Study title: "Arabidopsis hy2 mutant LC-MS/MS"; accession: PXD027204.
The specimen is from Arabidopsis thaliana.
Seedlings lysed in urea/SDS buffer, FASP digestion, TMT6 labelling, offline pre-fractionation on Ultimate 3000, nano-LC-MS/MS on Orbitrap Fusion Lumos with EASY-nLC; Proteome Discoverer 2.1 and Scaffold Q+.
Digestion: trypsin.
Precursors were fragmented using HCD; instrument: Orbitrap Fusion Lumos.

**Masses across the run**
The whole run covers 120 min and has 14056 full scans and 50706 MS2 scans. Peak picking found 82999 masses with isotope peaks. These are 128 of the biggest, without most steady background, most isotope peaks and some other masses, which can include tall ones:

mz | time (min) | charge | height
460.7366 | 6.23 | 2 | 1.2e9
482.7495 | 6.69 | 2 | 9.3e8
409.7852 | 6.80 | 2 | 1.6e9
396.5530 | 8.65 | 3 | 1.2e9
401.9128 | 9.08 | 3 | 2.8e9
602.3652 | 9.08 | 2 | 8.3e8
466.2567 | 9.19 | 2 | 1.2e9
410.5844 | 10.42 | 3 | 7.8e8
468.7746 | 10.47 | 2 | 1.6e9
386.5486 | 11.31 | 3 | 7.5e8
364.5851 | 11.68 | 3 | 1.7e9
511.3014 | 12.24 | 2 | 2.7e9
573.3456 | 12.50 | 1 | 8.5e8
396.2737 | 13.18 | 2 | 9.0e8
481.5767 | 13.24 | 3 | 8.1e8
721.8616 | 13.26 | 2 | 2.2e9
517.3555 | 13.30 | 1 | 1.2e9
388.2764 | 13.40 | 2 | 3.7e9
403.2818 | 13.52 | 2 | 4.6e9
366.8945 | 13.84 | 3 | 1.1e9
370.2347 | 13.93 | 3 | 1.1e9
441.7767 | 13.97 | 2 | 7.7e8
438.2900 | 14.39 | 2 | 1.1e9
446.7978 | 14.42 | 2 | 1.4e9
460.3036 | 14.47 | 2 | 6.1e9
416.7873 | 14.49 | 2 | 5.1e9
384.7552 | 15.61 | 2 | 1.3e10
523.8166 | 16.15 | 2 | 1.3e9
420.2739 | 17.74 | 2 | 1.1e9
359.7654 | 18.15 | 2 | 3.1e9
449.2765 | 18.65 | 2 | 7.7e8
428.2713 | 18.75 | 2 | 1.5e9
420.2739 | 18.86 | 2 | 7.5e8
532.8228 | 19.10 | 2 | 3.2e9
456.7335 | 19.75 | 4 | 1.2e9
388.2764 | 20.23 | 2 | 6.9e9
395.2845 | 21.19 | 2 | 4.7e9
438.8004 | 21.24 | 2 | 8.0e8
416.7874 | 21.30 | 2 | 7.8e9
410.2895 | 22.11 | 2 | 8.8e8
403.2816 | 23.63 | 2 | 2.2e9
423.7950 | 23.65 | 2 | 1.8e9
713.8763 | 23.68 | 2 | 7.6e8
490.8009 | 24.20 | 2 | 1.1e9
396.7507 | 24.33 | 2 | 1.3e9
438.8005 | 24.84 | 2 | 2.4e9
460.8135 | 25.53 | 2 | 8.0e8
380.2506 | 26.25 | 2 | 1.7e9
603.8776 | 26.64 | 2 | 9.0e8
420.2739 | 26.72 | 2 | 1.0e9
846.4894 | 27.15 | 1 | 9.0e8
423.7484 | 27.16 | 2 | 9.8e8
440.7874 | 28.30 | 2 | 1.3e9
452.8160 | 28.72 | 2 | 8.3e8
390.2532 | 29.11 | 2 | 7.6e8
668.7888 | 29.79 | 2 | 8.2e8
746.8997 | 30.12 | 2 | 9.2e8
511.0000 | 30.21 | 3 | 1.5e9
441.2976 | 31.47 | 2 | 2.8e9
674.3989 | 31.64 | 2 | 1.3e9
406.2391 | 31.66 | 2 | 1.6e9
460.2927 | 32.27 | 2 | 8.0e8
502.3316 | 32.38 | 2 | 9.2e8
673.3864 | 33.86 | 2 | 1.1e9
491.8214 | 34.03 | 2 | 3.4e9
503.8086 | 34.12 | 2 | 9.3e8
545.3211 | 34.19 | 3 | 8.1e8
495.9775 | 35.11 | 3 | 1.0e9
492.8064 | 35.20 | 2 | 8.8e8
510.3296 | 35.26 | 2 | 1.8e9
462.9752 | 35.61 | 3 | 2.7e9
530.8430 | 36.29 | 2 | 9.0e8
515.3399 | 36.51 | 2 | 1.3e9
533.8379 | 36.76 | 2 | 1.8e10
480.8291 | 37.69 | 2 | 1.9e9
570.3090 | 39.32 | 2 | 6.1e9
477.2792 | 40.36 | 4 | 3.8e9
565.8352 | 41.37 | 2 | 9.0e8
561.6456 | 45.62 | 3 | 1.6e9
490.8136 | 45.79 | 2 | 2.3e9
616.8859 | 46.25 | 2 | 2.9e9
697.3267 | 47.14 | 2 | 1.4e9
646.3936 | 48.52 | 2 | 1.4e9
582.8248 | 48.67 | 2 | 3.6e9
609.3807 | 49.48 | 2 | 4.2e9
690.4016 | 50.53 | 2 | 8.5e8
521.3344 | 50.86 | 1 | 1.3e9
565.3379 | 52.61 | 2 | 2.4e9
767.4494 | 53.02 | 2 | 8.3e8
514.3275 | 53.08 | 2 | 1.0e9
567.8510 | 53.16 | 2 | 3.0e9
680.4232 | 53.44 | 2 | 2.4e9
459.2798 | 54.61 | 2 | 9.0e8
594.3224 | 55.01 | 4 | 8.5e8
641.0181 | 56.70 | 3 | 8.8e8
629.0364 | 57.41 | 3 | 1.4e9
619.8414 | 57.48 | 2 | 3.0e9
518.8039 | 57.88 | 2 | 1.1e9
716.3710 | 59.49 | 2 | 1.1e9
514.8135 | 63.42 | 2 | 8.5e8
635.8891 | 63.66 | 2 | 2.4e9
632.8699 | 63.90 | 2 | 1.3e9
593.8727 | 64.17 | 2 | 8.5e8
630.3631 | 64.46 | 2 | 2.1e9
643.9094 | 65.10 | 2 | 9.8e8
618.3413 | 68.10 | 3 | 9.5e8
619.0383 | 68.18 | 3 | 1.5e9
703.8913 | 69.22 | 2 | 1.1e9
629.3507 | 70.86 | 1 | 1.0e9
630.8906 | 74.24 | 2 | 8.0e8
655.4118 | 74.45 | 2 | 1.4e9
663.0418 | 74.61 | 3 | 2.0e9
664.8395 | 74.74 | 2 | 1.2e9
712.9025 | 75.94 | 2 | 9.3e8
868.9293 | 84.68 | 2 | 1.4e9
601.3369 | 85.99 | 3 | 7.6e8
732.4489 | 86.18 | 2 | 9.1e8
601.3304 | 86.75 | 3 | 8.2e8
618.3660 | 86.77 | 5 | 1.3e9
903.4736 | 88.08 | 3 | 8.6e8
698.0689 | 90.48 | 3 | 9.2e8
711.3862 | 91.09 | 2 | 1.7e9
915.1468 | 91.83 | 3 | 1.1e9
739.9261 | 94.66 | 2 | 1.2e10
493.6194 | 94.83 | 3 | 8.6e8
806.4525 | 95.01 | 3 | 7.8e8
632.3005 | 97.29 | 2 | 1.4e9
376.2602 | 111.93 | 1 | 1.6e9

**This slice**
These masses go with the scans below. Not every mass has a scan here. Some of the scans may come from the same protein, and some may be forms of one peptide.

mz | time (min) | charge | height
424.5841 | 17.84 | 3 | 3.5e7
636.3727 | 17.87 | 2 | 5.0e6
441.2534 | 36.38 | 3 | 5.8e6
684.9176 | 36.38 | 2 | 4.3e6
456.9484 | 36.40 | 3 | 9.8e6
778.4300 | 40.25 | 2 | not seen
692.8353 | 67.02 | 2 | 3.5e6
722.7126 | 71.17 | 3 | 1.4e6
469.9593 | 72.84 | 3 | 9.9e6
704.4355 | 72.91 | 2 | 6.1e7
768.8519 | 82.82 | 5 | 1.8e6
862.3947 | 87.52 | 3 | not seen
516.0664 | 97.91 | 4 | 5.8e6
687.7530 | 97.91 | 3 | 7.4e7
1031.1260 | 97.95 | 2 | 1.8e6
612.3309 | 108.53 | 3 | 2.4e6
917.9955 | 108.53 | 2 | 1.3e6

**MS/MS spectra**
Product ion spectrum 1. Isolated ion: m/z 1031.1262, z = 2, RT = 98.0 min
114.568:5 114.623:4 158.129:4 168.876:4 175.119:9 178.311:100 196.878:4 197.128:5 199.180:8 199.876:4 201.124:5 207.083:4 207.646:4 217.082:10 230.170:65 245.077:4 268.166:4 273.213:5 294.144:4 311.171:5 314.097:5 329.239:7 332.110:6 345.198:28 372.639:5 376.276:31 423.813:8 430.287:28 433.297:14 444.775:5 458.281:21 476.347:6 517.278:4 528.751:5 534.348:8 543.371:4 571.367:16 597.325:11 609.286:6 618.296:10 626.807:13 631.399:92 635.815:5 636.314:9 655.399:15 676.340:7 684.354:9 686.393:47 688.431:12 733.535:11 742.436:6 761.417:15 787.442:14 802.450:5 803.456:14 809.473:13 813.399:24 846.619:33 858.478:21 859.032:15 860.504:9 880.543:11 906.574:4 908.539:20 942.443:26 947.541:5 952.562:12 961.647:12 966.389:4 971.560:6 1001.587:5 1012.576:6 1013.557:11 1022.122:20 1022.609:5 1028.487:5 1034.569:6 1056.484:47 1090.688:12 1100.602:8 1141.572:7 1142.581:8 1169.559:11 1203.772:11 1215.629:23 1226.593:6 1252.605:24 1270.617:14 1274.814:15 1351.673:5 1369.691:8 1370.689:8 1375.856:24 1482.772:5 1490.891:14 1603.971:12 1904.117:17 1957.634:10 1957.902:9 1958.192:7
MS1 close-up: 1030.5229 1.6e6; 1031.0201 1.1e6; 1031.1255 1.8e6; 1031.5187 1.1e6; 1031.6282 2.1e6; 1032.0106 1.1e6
Interpretation: [+229.1629]-DILDTAIEDIK[+229.1629]K[+229.1629], probability 99%
Fragment ions: 376.276 y1; 733.535 y2; 846.619 y3; 961.647 y4; 1090.688 y5; 1203.772 y6; 1274.814 y7; 1375.856 y8; 688.431 y8^2; 1490.891 y9; 1603.971 y10; 859.032 y11^2; 345.198 b1; 458.281 b2; 571.367 b3; 686.393 b4; 787.442 b5; 858.478 b6; 971.560 b7; 1100.602 b8; 1215.629 b9; 430.287 a2; 543.371 a3; 1022.122 parent-H2O^2; 1022.609 parent-NH3^2; 230.170 intact tag

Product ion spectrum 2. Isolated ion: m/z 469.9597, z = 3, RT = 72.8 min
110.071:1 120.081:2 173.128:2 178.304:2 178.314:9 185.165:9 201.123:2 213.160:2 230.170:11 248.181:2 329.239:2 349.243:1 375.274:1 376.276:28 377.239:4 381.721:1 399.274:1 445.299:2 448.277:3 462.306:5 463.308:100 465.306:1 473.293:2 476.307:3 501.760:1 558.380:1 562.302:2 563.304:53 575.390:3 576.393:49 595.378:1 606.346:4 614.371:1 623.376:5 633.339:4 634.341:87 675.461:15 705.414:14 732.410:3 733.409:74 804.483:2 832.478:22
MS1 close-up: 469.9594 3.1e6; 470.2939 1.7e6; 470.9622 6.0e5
Interpretation: [+229.1629]-FADAVVISK[+229.1629], probability 99%
Fragment ions: 376.276 y1; 463.308 y2; 576.393 y3; 675.461 y4; 377.239 b1; 448.277 b2; 563.304 b3; 634.341 b4; 733.409 b5; 832.478 b6; 445.299 y2-H2O; 558.380 y3-H2O; 349.243 a1; 606.346 a4; 705.414 a5; 804.483 a6; 173.128 int(IS-CO); 185.165 int(VI-CO); 201.123 int(IS); 213.160 int(VI); 120.081 imm(F); 230.170 intact tag

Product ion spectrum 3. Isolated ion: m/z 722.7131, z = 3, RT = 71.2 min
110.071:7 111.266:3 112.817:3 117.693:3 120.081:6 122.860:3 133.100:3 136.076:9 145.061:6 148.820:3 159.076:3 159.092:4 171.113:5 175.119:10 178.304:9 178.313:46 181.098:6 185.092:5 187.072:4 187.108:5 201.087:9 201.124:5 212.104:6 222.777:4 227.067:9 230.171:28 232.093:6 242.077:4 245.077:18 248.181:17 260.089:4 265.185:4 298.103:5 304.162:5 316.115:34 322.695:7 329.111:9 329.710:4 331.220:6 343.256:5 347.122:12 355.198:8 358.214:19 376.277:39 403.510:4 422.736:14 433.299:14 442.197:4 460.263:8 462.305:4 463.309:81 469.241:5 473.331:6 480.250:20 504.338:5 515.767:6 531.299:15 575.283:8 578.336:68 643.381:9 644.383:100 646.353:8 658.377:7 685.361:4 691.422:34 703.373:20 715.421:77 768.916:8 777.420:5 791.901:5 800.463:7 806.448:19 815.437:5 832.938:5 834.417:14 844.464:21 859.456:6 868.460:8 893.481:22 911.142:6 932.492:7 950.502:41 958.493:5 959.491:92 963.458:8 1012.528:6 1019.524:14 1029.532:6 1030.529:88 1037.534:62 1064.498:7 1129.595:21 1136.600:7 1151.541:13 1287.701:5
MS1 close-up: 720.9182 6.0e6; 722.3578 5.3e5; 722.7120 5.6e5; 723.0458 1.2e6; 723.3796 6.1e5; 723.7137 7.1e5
Interpretation: [+229.1629]-TEALAEDAVSGSDLDSK[+229.1629], probability 99%
Fragment ions: 376.277 y1; 463.309 y2; 578.336 y3; 691.422 y4; 806.448 y5; 893.481 y6; 950.502 y7; 1037.534 y8; 1136.600 y9; 331.220 b1; 460.263 b2; 531.299 b3; 644.383 b4; 715.421 b5; 844.464 b6; 959.491 b7; 1030.529 b8; 1129.595 b9; 932.492 y7-H2O; 1019.524 y8-H2O; 145.061 int(SG); 159.076 int(DA-CO); 171.113 int(AV); 187.072 int(DA); 187.108 int(VS); 201.087 int(EA); 227.067 int(ED-H2O); 232.093 int(SGS); 242.077 int(GSD-H2O); 245.077 int(ED); 260.089 int(GSD); 298.103 int(AED-H2O); 316.115 int(AED); 347.122 int(SGSD); 230.171 intact tag

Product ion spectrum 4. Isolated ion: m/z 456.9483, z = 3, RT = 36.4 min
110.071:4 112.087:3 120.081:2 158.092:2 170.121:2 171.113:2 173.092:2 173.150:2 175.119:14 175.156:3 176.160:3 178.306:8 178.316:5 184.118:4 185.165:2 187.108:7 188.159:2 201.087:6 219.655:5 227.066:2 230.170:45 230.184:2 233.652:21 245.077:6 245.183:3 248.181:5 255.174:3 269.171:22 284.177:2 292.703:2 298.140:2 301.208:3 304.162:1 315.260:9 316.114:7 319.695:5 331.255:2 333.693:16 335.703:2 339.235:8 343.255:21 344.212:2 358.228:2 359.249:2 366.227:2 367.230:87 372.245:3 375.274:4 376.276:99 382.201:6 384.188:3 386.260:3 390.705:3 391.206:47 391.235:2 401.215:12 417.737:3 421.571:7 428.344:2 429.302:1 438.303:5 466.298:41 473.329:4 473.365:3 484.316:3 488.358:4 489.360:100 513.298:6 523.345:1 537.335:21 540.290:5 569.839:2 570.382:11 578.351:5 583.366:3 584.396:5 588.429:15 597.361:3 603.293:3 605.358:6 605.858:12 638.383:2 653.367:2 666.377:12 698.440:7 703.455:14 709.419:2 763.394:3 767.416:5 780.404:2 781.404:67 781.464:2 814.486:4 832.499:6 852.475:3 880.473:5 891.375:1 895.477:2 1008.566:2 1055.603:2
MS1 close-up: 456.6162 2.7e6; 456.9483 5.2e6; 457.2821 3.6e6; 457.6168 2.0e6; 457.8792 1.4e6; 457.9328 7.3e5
Interpretation: [+229.1629]-HVAEDVLK[+229.1629], probability 99%
Fragment ions: 376.276 y1; 489.360 y2; 245.183 y2^2; 588.429 y3; 703.455 y4; 832.499 y5; 367.230 b1; 184.118 b1^2; 466.298 b2; 233.652 b2^2; 537.335 b3; 269.171 b3^2; 666.377 b4; 333.693 b4^2; 781.404 b5; 391.206 b5^2; 880.473 b6; 359.249 y1-NH3; 814.486 y5-H2O; 763.394 b5-H2O; 382.201 b5-H2O^2; 339.235 a1; 438.303 a2; 638.383 a4; 852.475 a6; 171.113 int(VA); 173.092 int(AE-CO); 201.087 int(AE); 227.066 int(ED-H2O); 245.077 int(ED); 316.114 int(AED); 110.071 imm(H); 230.170 intact tag

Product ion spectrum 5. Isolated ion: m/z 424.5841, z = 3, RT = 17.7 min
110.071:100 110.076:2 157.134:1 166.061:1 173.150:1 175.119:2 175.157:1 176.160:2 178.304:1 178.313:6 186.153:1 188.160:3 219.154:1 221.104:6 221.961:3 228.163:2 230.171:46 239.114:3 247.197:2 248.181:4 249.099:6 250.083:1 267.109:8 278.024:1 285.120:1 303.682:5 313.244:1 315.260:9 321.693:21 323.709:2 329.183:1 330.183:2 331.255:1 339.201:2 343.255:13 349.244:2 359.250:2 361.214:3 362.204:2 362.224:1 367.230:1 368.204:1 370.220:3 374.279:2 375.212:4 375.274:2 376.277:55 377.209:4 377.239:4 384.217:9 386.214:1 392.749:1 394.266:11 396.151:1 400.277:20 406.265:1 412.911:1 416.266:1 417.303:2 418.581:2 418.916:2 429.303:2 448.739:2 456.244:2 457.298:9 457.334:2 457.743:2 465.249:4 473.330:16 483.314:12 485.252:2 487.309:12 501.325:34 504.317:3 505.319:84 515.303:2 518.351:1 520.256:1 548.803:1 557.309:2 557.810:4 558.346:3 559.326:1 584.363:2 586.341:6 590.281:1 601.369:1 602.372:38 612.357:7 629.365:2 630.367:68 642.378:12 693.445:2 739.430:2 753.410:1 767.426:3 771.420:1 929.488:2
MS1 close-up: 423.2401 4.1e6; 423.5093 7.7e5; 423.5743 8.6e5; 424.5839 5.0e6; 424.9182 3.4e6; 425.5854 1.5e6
Interpretation: [+229.1629]-IGTEHEK[+229.1629], probability 99%
Fragment ions: 376.277 y1; 505.319 y2; 642.378 y3; 321.693 y3^2; 771.420 y4; 386.214 y4^2; 929.488 y6; 465.249 y6^2; 343.255 b1; 400.277 b2; 501.325 b3; 630.367 b4; 767.426 b5; 384.217 b5^2; 448.739 b6^2; 359.250 y1-NH3; 487.309 y2-H2O; 753.410 y4-H2O; 377.209 y4-H2O^2; 456.244 y6-H2O^2; 483.314 b3-H2O; 612.357 b4-H2O; 375.212 b5-H2O^2; 315.260 a1; 473.330 a3; 602.372 a4; 739.430 a5; 418.581 parent-H2O^3; 239.114 int(EH-CO); 249.099 int(EH-H2O); 267.109 int(EH); 396.151 int(EHE); 110.071 imm(H); 230.171 intact tag; 418.916 parent-H2O^3 M+1

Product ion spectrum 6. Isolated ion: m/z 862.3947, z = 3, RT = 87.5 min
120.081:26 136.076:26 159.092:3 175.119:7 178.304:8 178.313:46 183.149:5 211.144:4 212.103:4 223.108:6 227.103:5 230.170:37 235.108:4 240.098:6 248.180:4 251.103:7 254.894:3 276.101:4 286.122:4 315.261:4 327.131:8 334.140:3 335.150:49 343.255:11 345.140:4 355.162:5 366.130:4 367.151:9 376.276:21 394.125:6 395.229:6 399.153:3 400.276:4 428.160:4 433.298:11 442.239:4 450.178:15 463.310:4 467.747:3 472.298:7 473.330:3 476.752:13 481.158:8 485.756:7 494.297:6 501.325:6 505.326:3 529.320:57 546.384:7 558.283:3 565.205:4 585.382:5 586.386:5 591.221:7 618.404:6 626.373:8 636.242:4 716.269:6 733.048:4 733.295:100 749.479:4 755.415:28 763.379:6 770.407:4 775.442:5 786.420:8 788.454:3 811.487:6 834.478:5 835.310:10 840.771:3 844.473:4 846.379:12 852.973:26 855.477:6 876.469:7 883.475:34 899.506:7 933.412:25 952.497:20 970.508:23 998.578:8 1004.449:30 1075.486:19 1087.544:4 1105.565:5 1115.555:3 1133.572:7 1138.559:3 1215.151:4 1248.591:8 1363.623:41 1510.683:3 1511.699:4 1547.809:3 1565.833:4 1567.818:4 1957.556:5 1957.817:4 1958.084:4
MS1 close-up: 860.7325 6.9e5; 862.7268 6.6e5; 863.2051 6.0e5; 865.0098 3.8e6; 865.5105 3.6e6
Interpretation: [+229.1629]-LGEPEQSYDDFAASLPADDC[+57.0215]R, probability 99%
Fragment ions: 175.119 y1; 335.150 y2; 450.178 y3; 565.205 y4; 636.242 y5; 733.295 y6; 367.151 y6^2; 846.379 y7; 933.412 y8; 1004.449 y9; 1075.486 y10; 343.255 b1; 400.276 b2; 529.320 b3; 626.373 b4; 755.415 b5; 883.475 b6; 970.508 b7; 1133.572 b8; 1248.591 b9; 1363.623 b10; 1510.683 b11; 716.269 y6-NH3; 952.497 b7-H2O; 1115.555 b8-H2O; 315.261 a1; 501.325 a3; 855.477 a6; 183.149 int(LP-CO); 211.144 int(LP); 223.108 int(SY-CO); 227.103 int(EP); 251.103 int(SY); 327.131 int(EQS-H2O); 334.140 int(DFA); 345.140 int(EQS); 355.162 int(PEQ); 366.130 int(SYD); 394.125 int(YDD); 399.153 int(PADD); 481.158 int(SYDD); 120.081 imm(F); 136.076 imm(Y); 230.170 intact tag; 1511.699 b11 M+1

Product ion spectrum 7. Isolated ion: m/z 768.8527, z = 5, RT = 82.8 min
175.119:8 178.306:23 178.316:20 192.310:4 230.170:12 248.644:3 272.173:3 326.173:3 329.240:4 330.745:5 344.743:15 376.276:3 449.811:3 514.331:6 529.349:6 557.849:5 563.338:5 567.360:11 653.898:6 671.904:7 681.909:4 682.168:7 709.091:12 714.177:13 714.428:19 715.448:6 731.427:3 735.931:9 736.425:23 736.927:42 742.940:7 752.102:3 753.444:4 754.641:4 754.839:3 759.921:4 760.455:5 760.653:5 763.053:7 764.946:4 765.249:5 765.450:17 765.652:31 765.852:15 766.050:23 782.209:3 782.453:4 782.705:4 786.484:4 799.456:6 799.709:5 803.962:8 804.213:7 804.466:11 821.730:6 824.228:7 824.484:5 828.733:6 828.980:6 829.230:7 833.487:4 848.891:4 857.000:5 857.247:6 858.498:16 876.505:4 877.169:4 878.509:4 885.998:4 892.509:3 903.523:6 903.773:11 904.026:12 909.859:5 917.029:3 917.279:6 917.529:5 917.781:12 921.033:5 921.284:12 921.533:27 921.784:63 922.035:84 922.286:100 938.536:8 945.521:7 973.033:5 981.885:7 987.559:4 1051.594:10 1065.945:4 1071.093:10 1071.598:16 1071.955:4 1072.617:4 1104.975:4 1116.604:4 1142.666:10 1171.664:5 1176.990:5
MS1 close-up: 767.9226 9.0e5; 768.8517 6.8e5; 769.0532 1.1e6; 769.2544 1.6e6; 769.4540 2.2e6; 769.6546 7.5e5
Interpretation: [+229.1629]-TK[+229.1629]PLESVEK[+229.1629]PVNDEK[+229.1629]LENSASVLIQR, probability 99%
Fragment ions: 175.119 y1; 529.349 y4; 715.448 y6; 786.484 y7; 987.559 y9; 1116.604 y10; 858.498 y13^2; 973.033 y15^2; 1071.093 y17^2; 833.487 y18^3; 876.505 y19^3; 938.536 y21^3; 1051.594 y24^3; 344.743 b2^2; 449.811 b4^2; 514.331 b5^2; 557.849 b6^2; 671.904 b8^2; 567.360 b9^3; 709.091 b13^3; 752.102 b14^3; 765.249 parent-H2O^5; 765.450 parent-NH3^5; 230.170 intact tag; 765.652 parent-NH3^5 M+1; 765.852 parent-NH3^5 M+2; 766.050 parent-NH3^5 M+3; 1071.598 y17^2 M+1

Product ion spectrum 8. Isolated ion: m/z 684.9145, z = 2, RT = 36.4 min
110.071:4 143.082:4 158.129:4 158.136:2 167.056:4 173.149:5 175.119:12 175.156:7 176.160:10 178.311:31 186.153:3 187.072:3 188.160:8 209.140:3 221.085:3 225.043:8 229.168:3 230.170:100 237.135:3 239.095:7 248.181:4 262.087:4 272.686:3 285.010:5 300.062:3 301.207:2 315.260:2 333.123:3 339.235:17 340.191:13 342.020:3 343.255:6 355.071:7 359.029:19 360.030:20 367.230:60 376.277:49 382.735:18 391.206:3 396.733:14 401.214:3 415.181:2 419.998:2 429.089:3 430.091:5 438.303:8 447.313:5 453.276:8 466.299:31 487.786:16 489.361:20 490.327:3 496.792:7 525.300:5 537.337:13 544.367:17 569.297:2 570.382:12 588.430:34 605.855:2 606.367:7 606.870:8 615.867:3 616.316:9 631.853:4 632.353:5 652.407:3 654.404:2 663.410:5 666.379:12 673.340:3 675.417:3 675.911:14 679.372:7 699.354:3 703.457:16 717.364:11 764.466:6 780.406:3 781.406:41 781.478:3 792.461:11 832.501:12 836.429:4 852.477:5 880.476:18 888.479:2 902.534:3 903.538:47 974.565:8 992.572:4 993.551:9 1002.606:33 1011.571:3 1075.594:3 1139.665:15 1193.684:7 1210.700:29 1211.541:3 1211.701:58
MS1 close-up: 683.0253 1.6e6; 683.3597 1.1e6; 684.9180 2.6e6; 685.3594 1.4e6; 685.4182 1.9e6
The same neutral mass as scan 4, at another charge and at about the same time. Shared peaks include that scan's b5, b5^2, b6, y1, y2, y3, y4 and y5.
Interpretation: [+229.1629]-HVAEDVLK[+229.1629], probability 99%
Fragment ions: 376.277 y1; 489.361 y2; 588.430 y3; 703.457 y4; 832.501 y5; 903.538 y6; 1002.606 y7; 367.230 b1; 466.299 b2; 537.337 b3; 666.379 b4; 781.406 b5; 391.206 b5^2; 880.476 b6; 993.551 b7; 339.235 a1; 438.303 a2; 852.477 a6; 675.911 parent-H2O^2; 415.181 int(VAED); 110.071 imm(H); 230.170 intact tag

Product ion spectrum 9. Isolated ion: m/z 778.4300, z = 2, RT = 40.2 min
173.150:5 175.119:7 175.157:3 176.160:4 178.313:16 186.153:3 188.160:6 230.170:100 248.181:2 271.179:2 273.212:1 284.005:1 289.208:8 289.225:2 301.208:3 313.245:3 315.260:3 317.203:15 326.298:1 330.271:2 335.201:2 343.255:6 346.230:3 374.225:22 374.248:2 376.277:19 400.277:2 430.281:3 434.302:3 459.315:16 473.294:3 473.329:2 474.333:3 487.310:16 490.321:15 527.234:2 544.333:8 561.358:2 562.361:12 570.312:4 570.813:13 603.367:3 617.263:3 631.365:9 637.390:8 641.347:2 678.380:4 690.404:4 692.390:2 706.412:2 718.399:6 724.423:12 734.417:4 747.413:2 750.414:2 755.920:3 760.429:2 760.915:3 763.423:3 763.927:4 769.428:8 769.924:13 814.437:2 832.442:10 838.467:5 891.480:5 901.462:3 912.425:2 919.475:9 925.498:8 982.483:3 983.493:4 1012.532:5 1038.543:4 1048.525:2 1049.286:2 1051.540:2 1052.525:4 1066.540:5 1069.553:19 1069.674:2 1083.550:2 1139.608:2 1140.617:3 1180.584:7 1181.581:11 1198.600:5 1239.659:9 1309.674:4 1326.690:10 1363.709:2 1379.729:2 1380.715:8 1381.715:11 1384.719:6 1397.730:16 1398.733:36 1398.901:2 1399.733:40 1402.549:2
Interpretation: [+229.1629]-SGIGSSNSFNK[+229.1629], probability 99%
Fragment ions: 376.277 y1; 490.321 y2; 637.390 y3; 724.423 y4; 838.467 y5; 925.498 y6; 1012.532 y7; 1069.553 y8; 1239.659 y10; 317.203 b1; 374.225 b2; 487.310 b3; 544.333 b4; 631.365 b5; 718.399 b6; 832.442 b7; 919.475 b8; 1066.540 b9; 1180.584 b10; 473.294 y2-NH3; 706.412 y4-H2O; 1051.540 y8-H2O; 1052.525 y8-NH3; 814.437 b7-H2O; 901.462 b8-H2O; 1048.525 b9-H2O; 289.208 a1; 346.230 a2; 459.315 a3; 603.367 a5; 690.404 a6; 891.480 a8; 1038.543 a9; 769.428 parent-H2O^2; 769.924 parent-NH3^2; 230.170 intact tag

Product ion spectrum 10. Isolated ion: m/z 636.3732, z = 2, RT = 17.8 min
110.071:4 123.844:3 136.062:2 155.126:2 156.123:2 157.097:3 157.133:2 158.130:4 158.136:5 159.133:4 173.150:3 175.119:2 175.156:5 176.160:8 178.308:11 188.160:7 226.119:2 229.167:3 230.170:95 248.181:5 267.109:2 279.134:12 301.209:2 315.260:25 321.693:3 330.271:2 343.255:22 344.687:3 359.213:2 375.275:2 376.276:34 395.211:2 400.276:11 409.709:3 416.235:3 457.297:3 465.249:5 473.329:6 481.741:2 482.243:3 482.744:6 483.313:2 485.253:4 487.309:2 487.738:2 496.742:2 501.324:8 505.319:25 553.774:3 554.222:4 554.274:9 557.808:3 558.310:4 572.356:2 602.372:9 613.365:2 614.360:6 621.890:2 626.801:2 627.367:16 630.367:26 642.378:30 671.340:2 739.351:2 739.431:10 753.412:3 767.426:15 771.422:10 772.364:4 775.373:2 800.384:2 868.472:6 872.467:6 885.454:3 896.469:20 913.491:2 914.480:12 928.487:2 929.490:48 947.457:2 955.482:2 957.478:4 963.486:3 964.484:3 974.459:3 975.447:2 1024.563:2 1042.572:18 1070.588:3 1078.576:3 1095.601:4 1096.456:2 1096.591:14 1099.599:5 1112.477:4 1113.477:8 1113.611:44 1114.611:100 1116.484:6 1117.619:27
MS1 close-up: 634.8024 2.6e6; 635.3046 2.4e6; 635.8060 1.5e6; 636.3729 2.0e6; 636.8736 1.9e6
The same neutral mass as scan 5, in a different charge state and at about the same time. Recurring here: scan 5's b4, b5, y1, y2, y3, y4, y6 and y6^2.
Interpretation: [+229.1629]-IGTEHEK[+229.1629], probability 99%
Fragment ions: 376.276 y1; 505.319 y2; 642.378 y3; 771.422 y4; 872.467 y5; 929.490 y6; 465.249 y6^2; 343.255 b1; 400.276 b2; 501.324 b3; 630.367 b4; 767.426 b5; 896.469 b6; 487.309 y2-H2O; 753.412 y4-H2O; 483.313 b3-H2O; 315.260 a1; 473.329 a3; 602.372 a4; 739.431 a5; 868.472 a6; 627.367 parent-H2O^2; 110.071 imm(H); 230.170 intact tag

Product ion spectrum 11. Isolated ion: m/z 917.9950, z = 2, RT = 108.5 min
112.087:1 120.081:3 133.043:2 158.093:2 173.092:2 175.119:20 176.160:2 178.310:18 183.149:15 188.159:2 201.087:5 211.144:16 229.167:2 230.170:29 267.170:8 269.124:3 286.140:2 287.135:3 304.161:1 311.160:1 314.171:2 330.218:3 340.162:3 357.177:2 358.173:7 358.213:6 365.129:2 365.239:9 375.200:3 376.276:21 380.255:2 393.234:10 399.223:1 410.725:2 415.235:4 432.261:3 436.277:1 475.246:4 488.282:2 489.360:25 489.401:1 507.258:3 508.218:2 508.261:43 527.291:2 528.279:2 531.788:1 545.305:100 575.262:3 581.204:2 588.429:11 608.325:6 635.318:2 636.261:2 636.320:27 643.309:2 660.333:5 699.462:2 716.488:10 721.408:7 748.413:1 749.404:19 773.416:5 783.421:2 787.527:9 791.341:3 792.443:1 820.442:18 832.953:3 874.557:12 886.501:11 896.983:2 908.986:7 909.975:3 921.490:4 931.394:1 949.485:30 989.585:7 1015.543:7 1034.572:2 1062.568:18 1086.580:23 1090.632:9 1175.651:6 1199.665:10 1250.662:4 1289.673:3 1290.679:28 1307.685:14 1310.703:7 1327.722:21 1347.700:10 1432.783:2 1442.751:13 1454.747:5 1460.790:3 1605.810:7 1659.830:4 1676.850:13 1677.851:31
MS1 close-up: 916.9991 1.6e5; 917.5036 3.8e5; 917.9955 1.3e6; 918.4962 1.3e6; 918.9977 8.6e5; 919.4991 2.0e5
Interpretation: [+229.1629]-YDQIAELLN[+0.9840]GIAER, probability 99%
Fragment ions: 175.119 y1; 304.161 y2; 375.200 y3; 488.282 y4; 545.305 y5; 660.333 y6; 773.416 y7; 886.501 y8; 1015.543 y9; 1086.580 y10; 1199.665 y11; 1327.722 y12; 1442.751 y13; 393.234 b1; 508.261 b2; 636.320 b3; 749.404 b4; 820.442 b5; 949.485 b6; 1062.568 b7; 1175.651 b8; 1290.679 b9; 1347.700 b10; 1460.790 b11; 158.093 y1-NH3; 287.135 y2-NH3; 358.173 y3-NH3; 527.291 y5-H2O; 528.279 y5-NH3; 643.309 y6-NH3; 1310.703 y12-NH3; 365.239 a1; 608.325 a3; 721.408 a4; 792.443 a5; 921.490 a6; 1034.572 a7; 1432.783 a11; 908.986 parent-H2O^2; 173.092 int(AE-CO); 201.087 int(AE); 286.140 int(LN[+0.9840]G); 314.171 int(IAE); 357.177 int(DQI); 399.223 int(LLN[+0.9840]G); 112.087 imm(R-NH3); 230.170 intact tag

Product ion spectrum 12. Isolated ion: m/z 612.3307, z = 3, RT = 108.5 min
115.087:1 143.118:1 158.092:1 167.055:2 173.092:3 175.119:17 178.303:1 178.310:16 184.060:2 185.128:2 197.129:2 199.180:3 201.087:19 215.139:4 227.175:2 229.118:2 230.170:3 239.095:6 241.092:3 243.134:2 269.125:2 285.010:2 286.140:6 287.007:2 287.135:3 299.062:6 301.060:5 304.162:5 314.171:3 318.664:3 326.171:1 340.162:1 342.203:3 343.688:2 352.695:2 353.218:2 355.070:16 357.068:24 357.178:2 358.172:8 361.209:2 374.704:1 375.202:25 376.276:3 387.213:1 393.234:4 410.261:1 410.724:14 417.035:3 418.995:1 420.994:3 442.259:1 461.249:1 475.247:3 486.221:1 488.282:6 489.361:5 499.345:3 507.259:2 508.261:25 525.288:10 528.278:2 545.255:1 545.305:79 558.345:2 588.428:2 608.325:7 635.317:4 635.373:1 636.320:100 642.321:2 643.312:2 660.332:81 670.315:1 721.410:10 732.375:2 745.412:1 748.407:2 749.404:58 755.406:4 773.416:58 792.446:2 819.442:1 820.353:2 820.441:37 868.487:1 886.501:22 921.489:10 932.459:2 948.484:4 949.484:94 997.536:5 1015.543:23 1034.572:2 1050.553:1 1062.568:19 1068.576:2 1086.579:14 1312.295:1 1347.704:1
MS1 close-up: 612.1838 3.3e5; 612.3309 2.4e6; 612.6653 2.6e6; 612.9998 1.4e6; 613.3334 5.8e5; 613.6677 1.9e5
The same neutral mass as scan 11, at another charge and at about the same time. Shared peaks include that scan's y3, y4, y5, y6, y7, y8, y9 and y10.
Interpretation: [+229.1629]-YDQIAELLN[+0.9840]GIAER, probability 99%
Fragment ions: 175.119 y1; 304.162 y2; 375.202 y3; 488.282 y4; 545.305 y5; 660.332 y6; 773.416 y7; 387.213 y7^2; 886.501 y8; 1015.543 y9; 1086.579 y10; 393.234 b1; 508.261 b2; 636.320 b3; 749.404 b4; 820.441 b5; 949.484 b6; 1062.568 b7; 1347.704 b10; 158.092 y1-NH3; 287.135 y2-NH3; 358.172 y3-NH3; 528.278 y5-NH3; 642.321 y6-H2O; 643.312 y6-NH3; 755.406 y7-H2O; 868.487 y8-H2O; 997.536 y9-H2O; 1068.576 y10-H2O; 732.375 b4-NH3; 932.459 b6-NH3; 608.325 a3; 721.410 a4; 792.446 a5; 921.489 a6; 1034.572 a7; 173.092 int(AE-CO); 185.128 int(IA); 199.180 int(LL-CO); 201.087 int(AE); 215.139 int(EL-CO); 227.175 int(LL); 229.118 int(LN[+0.9840]); 243.134 int(EL); 286.140 int(LN[+0.9840]G); 314.171 int(IAE); 342.203 int(LLN[+0.9840]); 357.178 int(DQI); 230.170 intact tag

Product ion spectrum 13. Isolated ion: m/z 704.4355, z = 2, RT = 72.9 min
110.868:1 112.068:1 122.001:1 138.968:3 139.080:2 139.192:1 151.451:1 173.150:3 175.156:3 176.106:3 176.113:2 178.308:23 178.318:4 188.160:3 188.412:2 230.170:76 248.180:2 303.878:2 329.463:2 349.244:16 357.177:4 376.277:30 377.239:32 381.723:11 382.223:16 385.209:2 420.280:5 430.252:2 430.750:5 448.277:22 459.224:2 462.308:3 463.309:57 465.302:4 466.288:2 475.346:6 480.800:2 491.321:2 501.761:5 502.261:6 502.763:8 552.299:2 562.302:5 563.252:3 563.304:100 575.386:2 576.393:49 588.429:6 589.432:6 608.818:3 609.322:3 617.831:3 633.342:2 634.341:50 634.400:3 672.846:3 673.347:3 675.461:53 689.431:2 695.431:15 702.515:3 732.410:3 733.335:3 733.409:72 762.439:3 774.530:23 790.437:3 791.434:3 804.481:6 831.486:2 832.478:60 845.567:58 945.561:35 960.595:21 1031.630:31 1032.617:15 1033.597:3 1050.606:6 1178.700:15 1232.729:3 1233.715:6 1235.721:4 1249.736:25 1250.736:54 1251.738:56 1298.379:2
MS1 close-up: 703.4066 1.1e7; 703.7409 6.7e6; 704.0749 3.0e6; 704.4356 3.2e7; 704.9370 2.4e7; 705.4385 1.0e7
The same neutral mass as scan 2, in a different charge state and at about the same time. The peaks in common include that scan's b3, b4, b5, b6, y1, y2, y3 and y4.
Interpretation: [+229.1629]-FADAVVISK[+229.1629], probability 99%
Fragment ions: 376.277 y1; 463.309 y2; 576.393 y3; 675.461 y4; 774.530 y5; 845.567 y6; 960.595 y7; 480.800 y7^2; 1031.630 y8; 377.239 b1; 448.277 b2; 563.304 b3; 634.341 b4; 733.409 b5; 832.478 b6; 945.561 b7; 349.244 a1; 420.280 a2; 804.481 a6; 695.431 parent-H2O^2; 357.177 int(ADAV); 385.209 int(DAVV); 230.170 intact tag

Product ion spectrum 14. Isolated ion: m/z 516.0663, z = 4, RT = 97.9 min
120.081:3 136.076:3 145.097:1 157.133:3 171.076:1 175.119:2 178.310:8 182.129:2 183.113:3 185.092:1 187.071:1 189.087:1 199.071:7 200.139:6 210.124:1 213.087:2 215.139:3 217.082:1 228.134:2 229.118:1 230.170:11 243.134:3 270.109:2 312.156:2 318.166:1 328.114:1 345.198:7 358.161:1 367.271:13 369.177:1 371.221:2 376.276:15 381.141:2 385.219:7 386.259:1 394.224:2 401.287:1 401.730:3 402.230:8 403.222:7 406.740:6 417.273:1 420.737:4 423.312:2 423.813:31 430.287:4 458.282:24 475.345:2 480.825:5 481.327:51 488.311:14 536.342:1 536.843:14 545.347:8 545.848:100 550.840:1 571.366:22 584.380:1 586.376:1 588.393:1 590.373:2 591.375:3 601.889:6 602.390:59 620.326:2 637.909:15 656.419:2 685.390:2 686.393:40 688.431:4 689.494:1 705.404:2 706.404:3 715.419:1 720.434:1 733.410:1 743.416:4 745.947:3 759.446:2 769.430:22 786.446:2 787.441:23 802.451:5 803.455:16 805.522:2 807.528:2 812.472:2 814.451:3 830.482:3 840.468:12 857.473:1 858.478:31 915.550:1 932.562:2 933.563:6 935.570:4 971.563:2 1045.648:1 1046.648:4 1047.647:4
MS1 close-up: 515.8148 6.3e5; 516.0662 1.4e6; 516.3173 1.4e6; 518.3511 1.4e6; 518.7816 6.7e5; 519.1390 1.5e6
The same neutral mass as scan 1, at another charge and at about the same time. Recurring here: that scan's b2, b3, b4, b5, b6, b7, y1 and y8^2.
Interpretation: [+229.1629]-DILDTAIEDIK[+229.1629]K[+229.1629], probability 99%
Fragment ions: 376.276 y1; 367.271 y2^2; 423.813 y3^2; 481.327 y4^2; 545.848 y5^2; 602.390 y6^2; 637.909 y7^2; 688.431 y8^2; 745.947 y9^2; 345.198 b1; 458.282 b2; 571.366 b3; 686.393 b4; 787.441 b5; 858.478 b6; 971.563 b7; 536.843 y5-H2O^2; 769.430 b5-H2O; 840.468 b6-H2O; 430.287 a2; 759.446 a5; 830.482 a6; 189.087 int(DT-CO); 199.071 int(DT-H2O); 215.139 int(IE-CO); 217.082 int(DT); 229.118 int(LD); 243.134 int(IE); 358.161 int(IED); 586.376 int(DIK[+229.1629]); 715.419 int(EDIK[+229.1629]); 230.170 intact tag

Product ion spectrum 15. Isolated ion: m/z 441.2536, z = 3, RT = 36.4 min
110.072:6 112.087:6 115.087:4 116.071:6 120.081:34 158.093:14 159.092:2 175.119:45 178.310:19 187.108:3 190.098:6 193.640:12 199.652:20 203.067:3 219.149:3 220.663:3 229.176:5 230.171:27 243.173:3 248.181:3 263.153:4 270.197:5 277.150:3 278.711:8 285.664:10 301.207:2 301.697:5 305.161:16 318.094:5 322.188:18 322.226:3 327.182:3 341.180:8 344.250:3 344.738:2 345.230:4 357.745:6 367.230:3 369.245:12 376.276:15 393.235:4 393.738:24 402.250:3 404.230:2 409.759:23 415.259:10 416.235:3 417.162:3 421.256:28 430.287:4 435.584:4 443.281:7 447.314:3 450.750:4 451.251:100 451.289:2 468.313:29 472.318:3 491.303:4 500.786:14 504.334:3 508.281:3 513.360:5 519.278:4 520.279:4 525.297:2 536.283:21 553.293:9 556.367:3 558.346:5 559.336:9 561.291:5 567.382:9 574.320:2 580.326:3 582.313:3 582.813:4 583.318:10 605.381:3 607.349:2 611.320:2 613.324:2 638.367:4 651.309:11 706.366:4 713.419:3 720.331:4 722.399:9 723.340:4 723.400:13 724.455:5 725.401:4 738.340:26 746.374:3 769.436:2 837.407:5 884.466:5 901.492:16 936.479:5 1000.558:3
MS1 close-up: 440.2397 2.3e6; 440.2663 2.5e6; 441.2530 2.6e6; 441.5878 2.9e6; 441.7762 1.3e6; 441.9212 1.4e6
Interpretation: [+229.1629]-RVVSDDVFR, probability 99%
Fragment ions: 175.119 y1; 322.188 y2; 421.256 y3; 536.283 y4; 651.309 y5; 738.340 y6; 837.407 y7; 936.479 y8; 193.640 b1^2; 243.173 b2^2; 393.738 b5^2; 901.492 b6; 451.251 b6^2; 1000.558 b7; 500.786 b7^2; 574.320 b8^2; 158.093 y1-NH3; 305.161 y2-NH3; 404.230 y3-NH3; 720.331 y6-H2O; 468.313 b2-NH3; 567.382 b3-NH3; 769.436 b5-NH3; 884.466 b6-NH3; 187.108 int(VS); 203.067 int(SD); 318.094 int(SDD); 417.162 int(VSDD); 112.087 imm(R-NH3); 120.081 imm(F); 230.171 intact tag

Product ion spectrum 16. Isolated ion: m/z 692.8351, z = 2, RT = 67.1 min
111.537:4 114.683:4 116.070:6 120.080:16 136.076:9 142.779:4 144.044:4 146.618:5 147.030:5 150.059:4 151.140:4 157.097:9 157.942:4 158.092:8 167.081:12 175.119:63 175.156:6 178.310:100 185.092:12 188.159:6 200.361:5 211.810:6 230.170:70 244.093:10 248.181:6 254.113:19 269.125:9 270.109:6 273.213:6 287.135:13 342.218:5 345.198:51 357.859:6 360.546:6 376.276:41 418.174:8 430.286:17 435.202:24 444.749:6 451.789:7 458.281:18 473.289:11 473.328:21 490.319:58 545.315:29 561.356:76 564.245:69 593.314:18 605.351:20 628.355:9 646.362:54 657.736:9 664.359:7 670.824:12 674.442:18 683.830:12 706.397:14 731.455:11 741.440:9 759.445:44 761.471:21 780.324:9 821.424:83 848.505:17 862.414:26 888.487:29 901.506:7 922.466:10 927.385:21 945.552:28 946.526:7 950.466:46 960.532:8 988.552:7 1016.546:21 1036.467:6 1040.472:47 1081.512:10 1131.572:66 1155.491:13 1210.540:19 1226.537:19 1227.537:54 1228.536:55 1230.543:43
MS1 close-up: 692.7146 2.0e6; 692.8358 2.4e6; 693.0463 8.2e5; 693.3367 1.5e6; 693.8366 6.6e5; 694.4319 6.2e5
Interpretation: [+229.1629]-DIFTDEMER, probability 99%
Fragment ions: 175.119 y1; 435.202 y3; 564.245 y4; 780.324 y6; 927.385 y7; 1040.472 y8; 345.198 b1; 458.281 b2; 605.351 b3; 706.397 b4; 821.424 b5; 950.466 b6; 1081.512 b7; 1210.540 b8; 158.092 y1-NH3; 287.135 y2-NH3; 418.174 y3-NH3; 430.286 a2; 922.466 a6; 683.830 parent-H2O^2; 120.080 imm(F); 230.170 intact tag
Likely interfering peptide: [+229.1629]-TVDTLEGADPSSLANK[+229.1629], 3+, precursor 692.71. Ions: 376.276 y1; 490.319 y2; 545.315 b3; 561.356 y3; 646.362 b4; 674.442 y4; 759.445 b5; 761.471 y5; 848.505 y6; 888.487 b6; 945.552 y7; 1016.546 b8; 1131.572 b9

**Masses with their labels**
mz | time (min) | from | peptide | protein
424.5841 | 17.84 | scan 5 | [+229.1629]-IGTEHEK[+229.1629] | GSH1
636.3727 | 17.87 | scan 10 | [+229.1629]-IGTEHEK[+229.1629] | GSH1
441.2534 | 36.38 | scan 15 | [+229.1629]-RVVSDDVFR | Eukaryotic translation initiation factor-like protein (A0A178WA04)
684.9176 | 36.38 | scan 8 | [+229.1629]-HVAEDVLK[+229.1629] | GSH1
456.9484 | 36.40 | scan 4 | [+229.1629]-HVAEDVLK[+229.1629] | GSH1
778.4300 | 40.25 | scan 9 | [+229.1629]-SGIGSSNSFNK[+229.1629] | Eukaryotic translation initiation factor-like protein (A0A178WA04)
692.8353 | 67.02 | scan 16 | [+229.1629]-DIFTDEMER | PAH2
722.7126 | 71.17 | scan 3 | [+229.1629]-TEALAEDAVSGSDLDSK[+229.1629] | PAH2
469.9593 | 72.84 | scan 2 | [+229.1629]-FADAVVISK[+229.1629] | GDPDL4
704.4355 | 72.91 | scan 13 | [+229.1629]-FADAVVISK[+229.1629] | GDPDL4
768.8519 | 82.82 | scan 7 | [+229.1629]-TK[+229.1629]PLESVEK[+229.1629]PVNDEK[+229.1629]LENSASVLIQR | Eukaryotic translation initiation factor-like protein (A0A178WA04)
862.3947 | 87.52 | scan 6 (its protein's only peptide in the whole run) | [+229.1629]-LGEPEQSYDDFAASLPADDC[+57.0215]R | ADF2 (rests on one peptide)
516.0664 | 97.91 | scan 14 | [+229.1629]-DILDTAIEDIK[+229.1629]K[+229.1629] | GDPDL4
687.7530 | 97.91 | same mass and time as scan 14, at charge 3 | [+229.1629]-DILDTAIEDIK[+229.1629]K[+229.1629] | GDPDL4
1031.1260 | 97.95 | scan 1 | [+229.1629]-DILDTAIEDIK[+229.1629]K[+229.1629] | GDPDL4
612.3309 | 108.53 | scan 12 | [+229.1629]-YDQIAELLN[+0.9840]GIAER | GSH1
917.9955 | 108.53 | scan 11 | [+229.1629]-YDQIAELLN[+0.9840]GIAER | GSH1

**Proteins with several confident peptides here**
- Scans 1, 2, 13 and 14: 2 peptides of Glycerophosphodiester phosphodiesterase GDPDL4 (GDPDL4, Q9FJ62). These scans cover residues 572-592 of its 766 residues.
- Scans 3 and 16: 2 peptides of Phosphatidate phosphatase PAH2 (PAH2, Q9FMN2). These scans cover residues 304-320 and 458-466 of its 930 residues.
- Scans 4, 5, 8, 10, 11 and 12: 3 peptides of Glutamate--cysteine ligase, chloroplastic (GSH1, P46309). These scans cover residues 110-116, 129-142 and 460-467 of its 522 residues.
- Scans 7, 9 and 15: 3 peptides of Eukaryotic translation initiation factor-like protein (At1g11480, A0A178WA04). These scans cover residues 102-110, 318-343 and 541-551 of its 578 residues.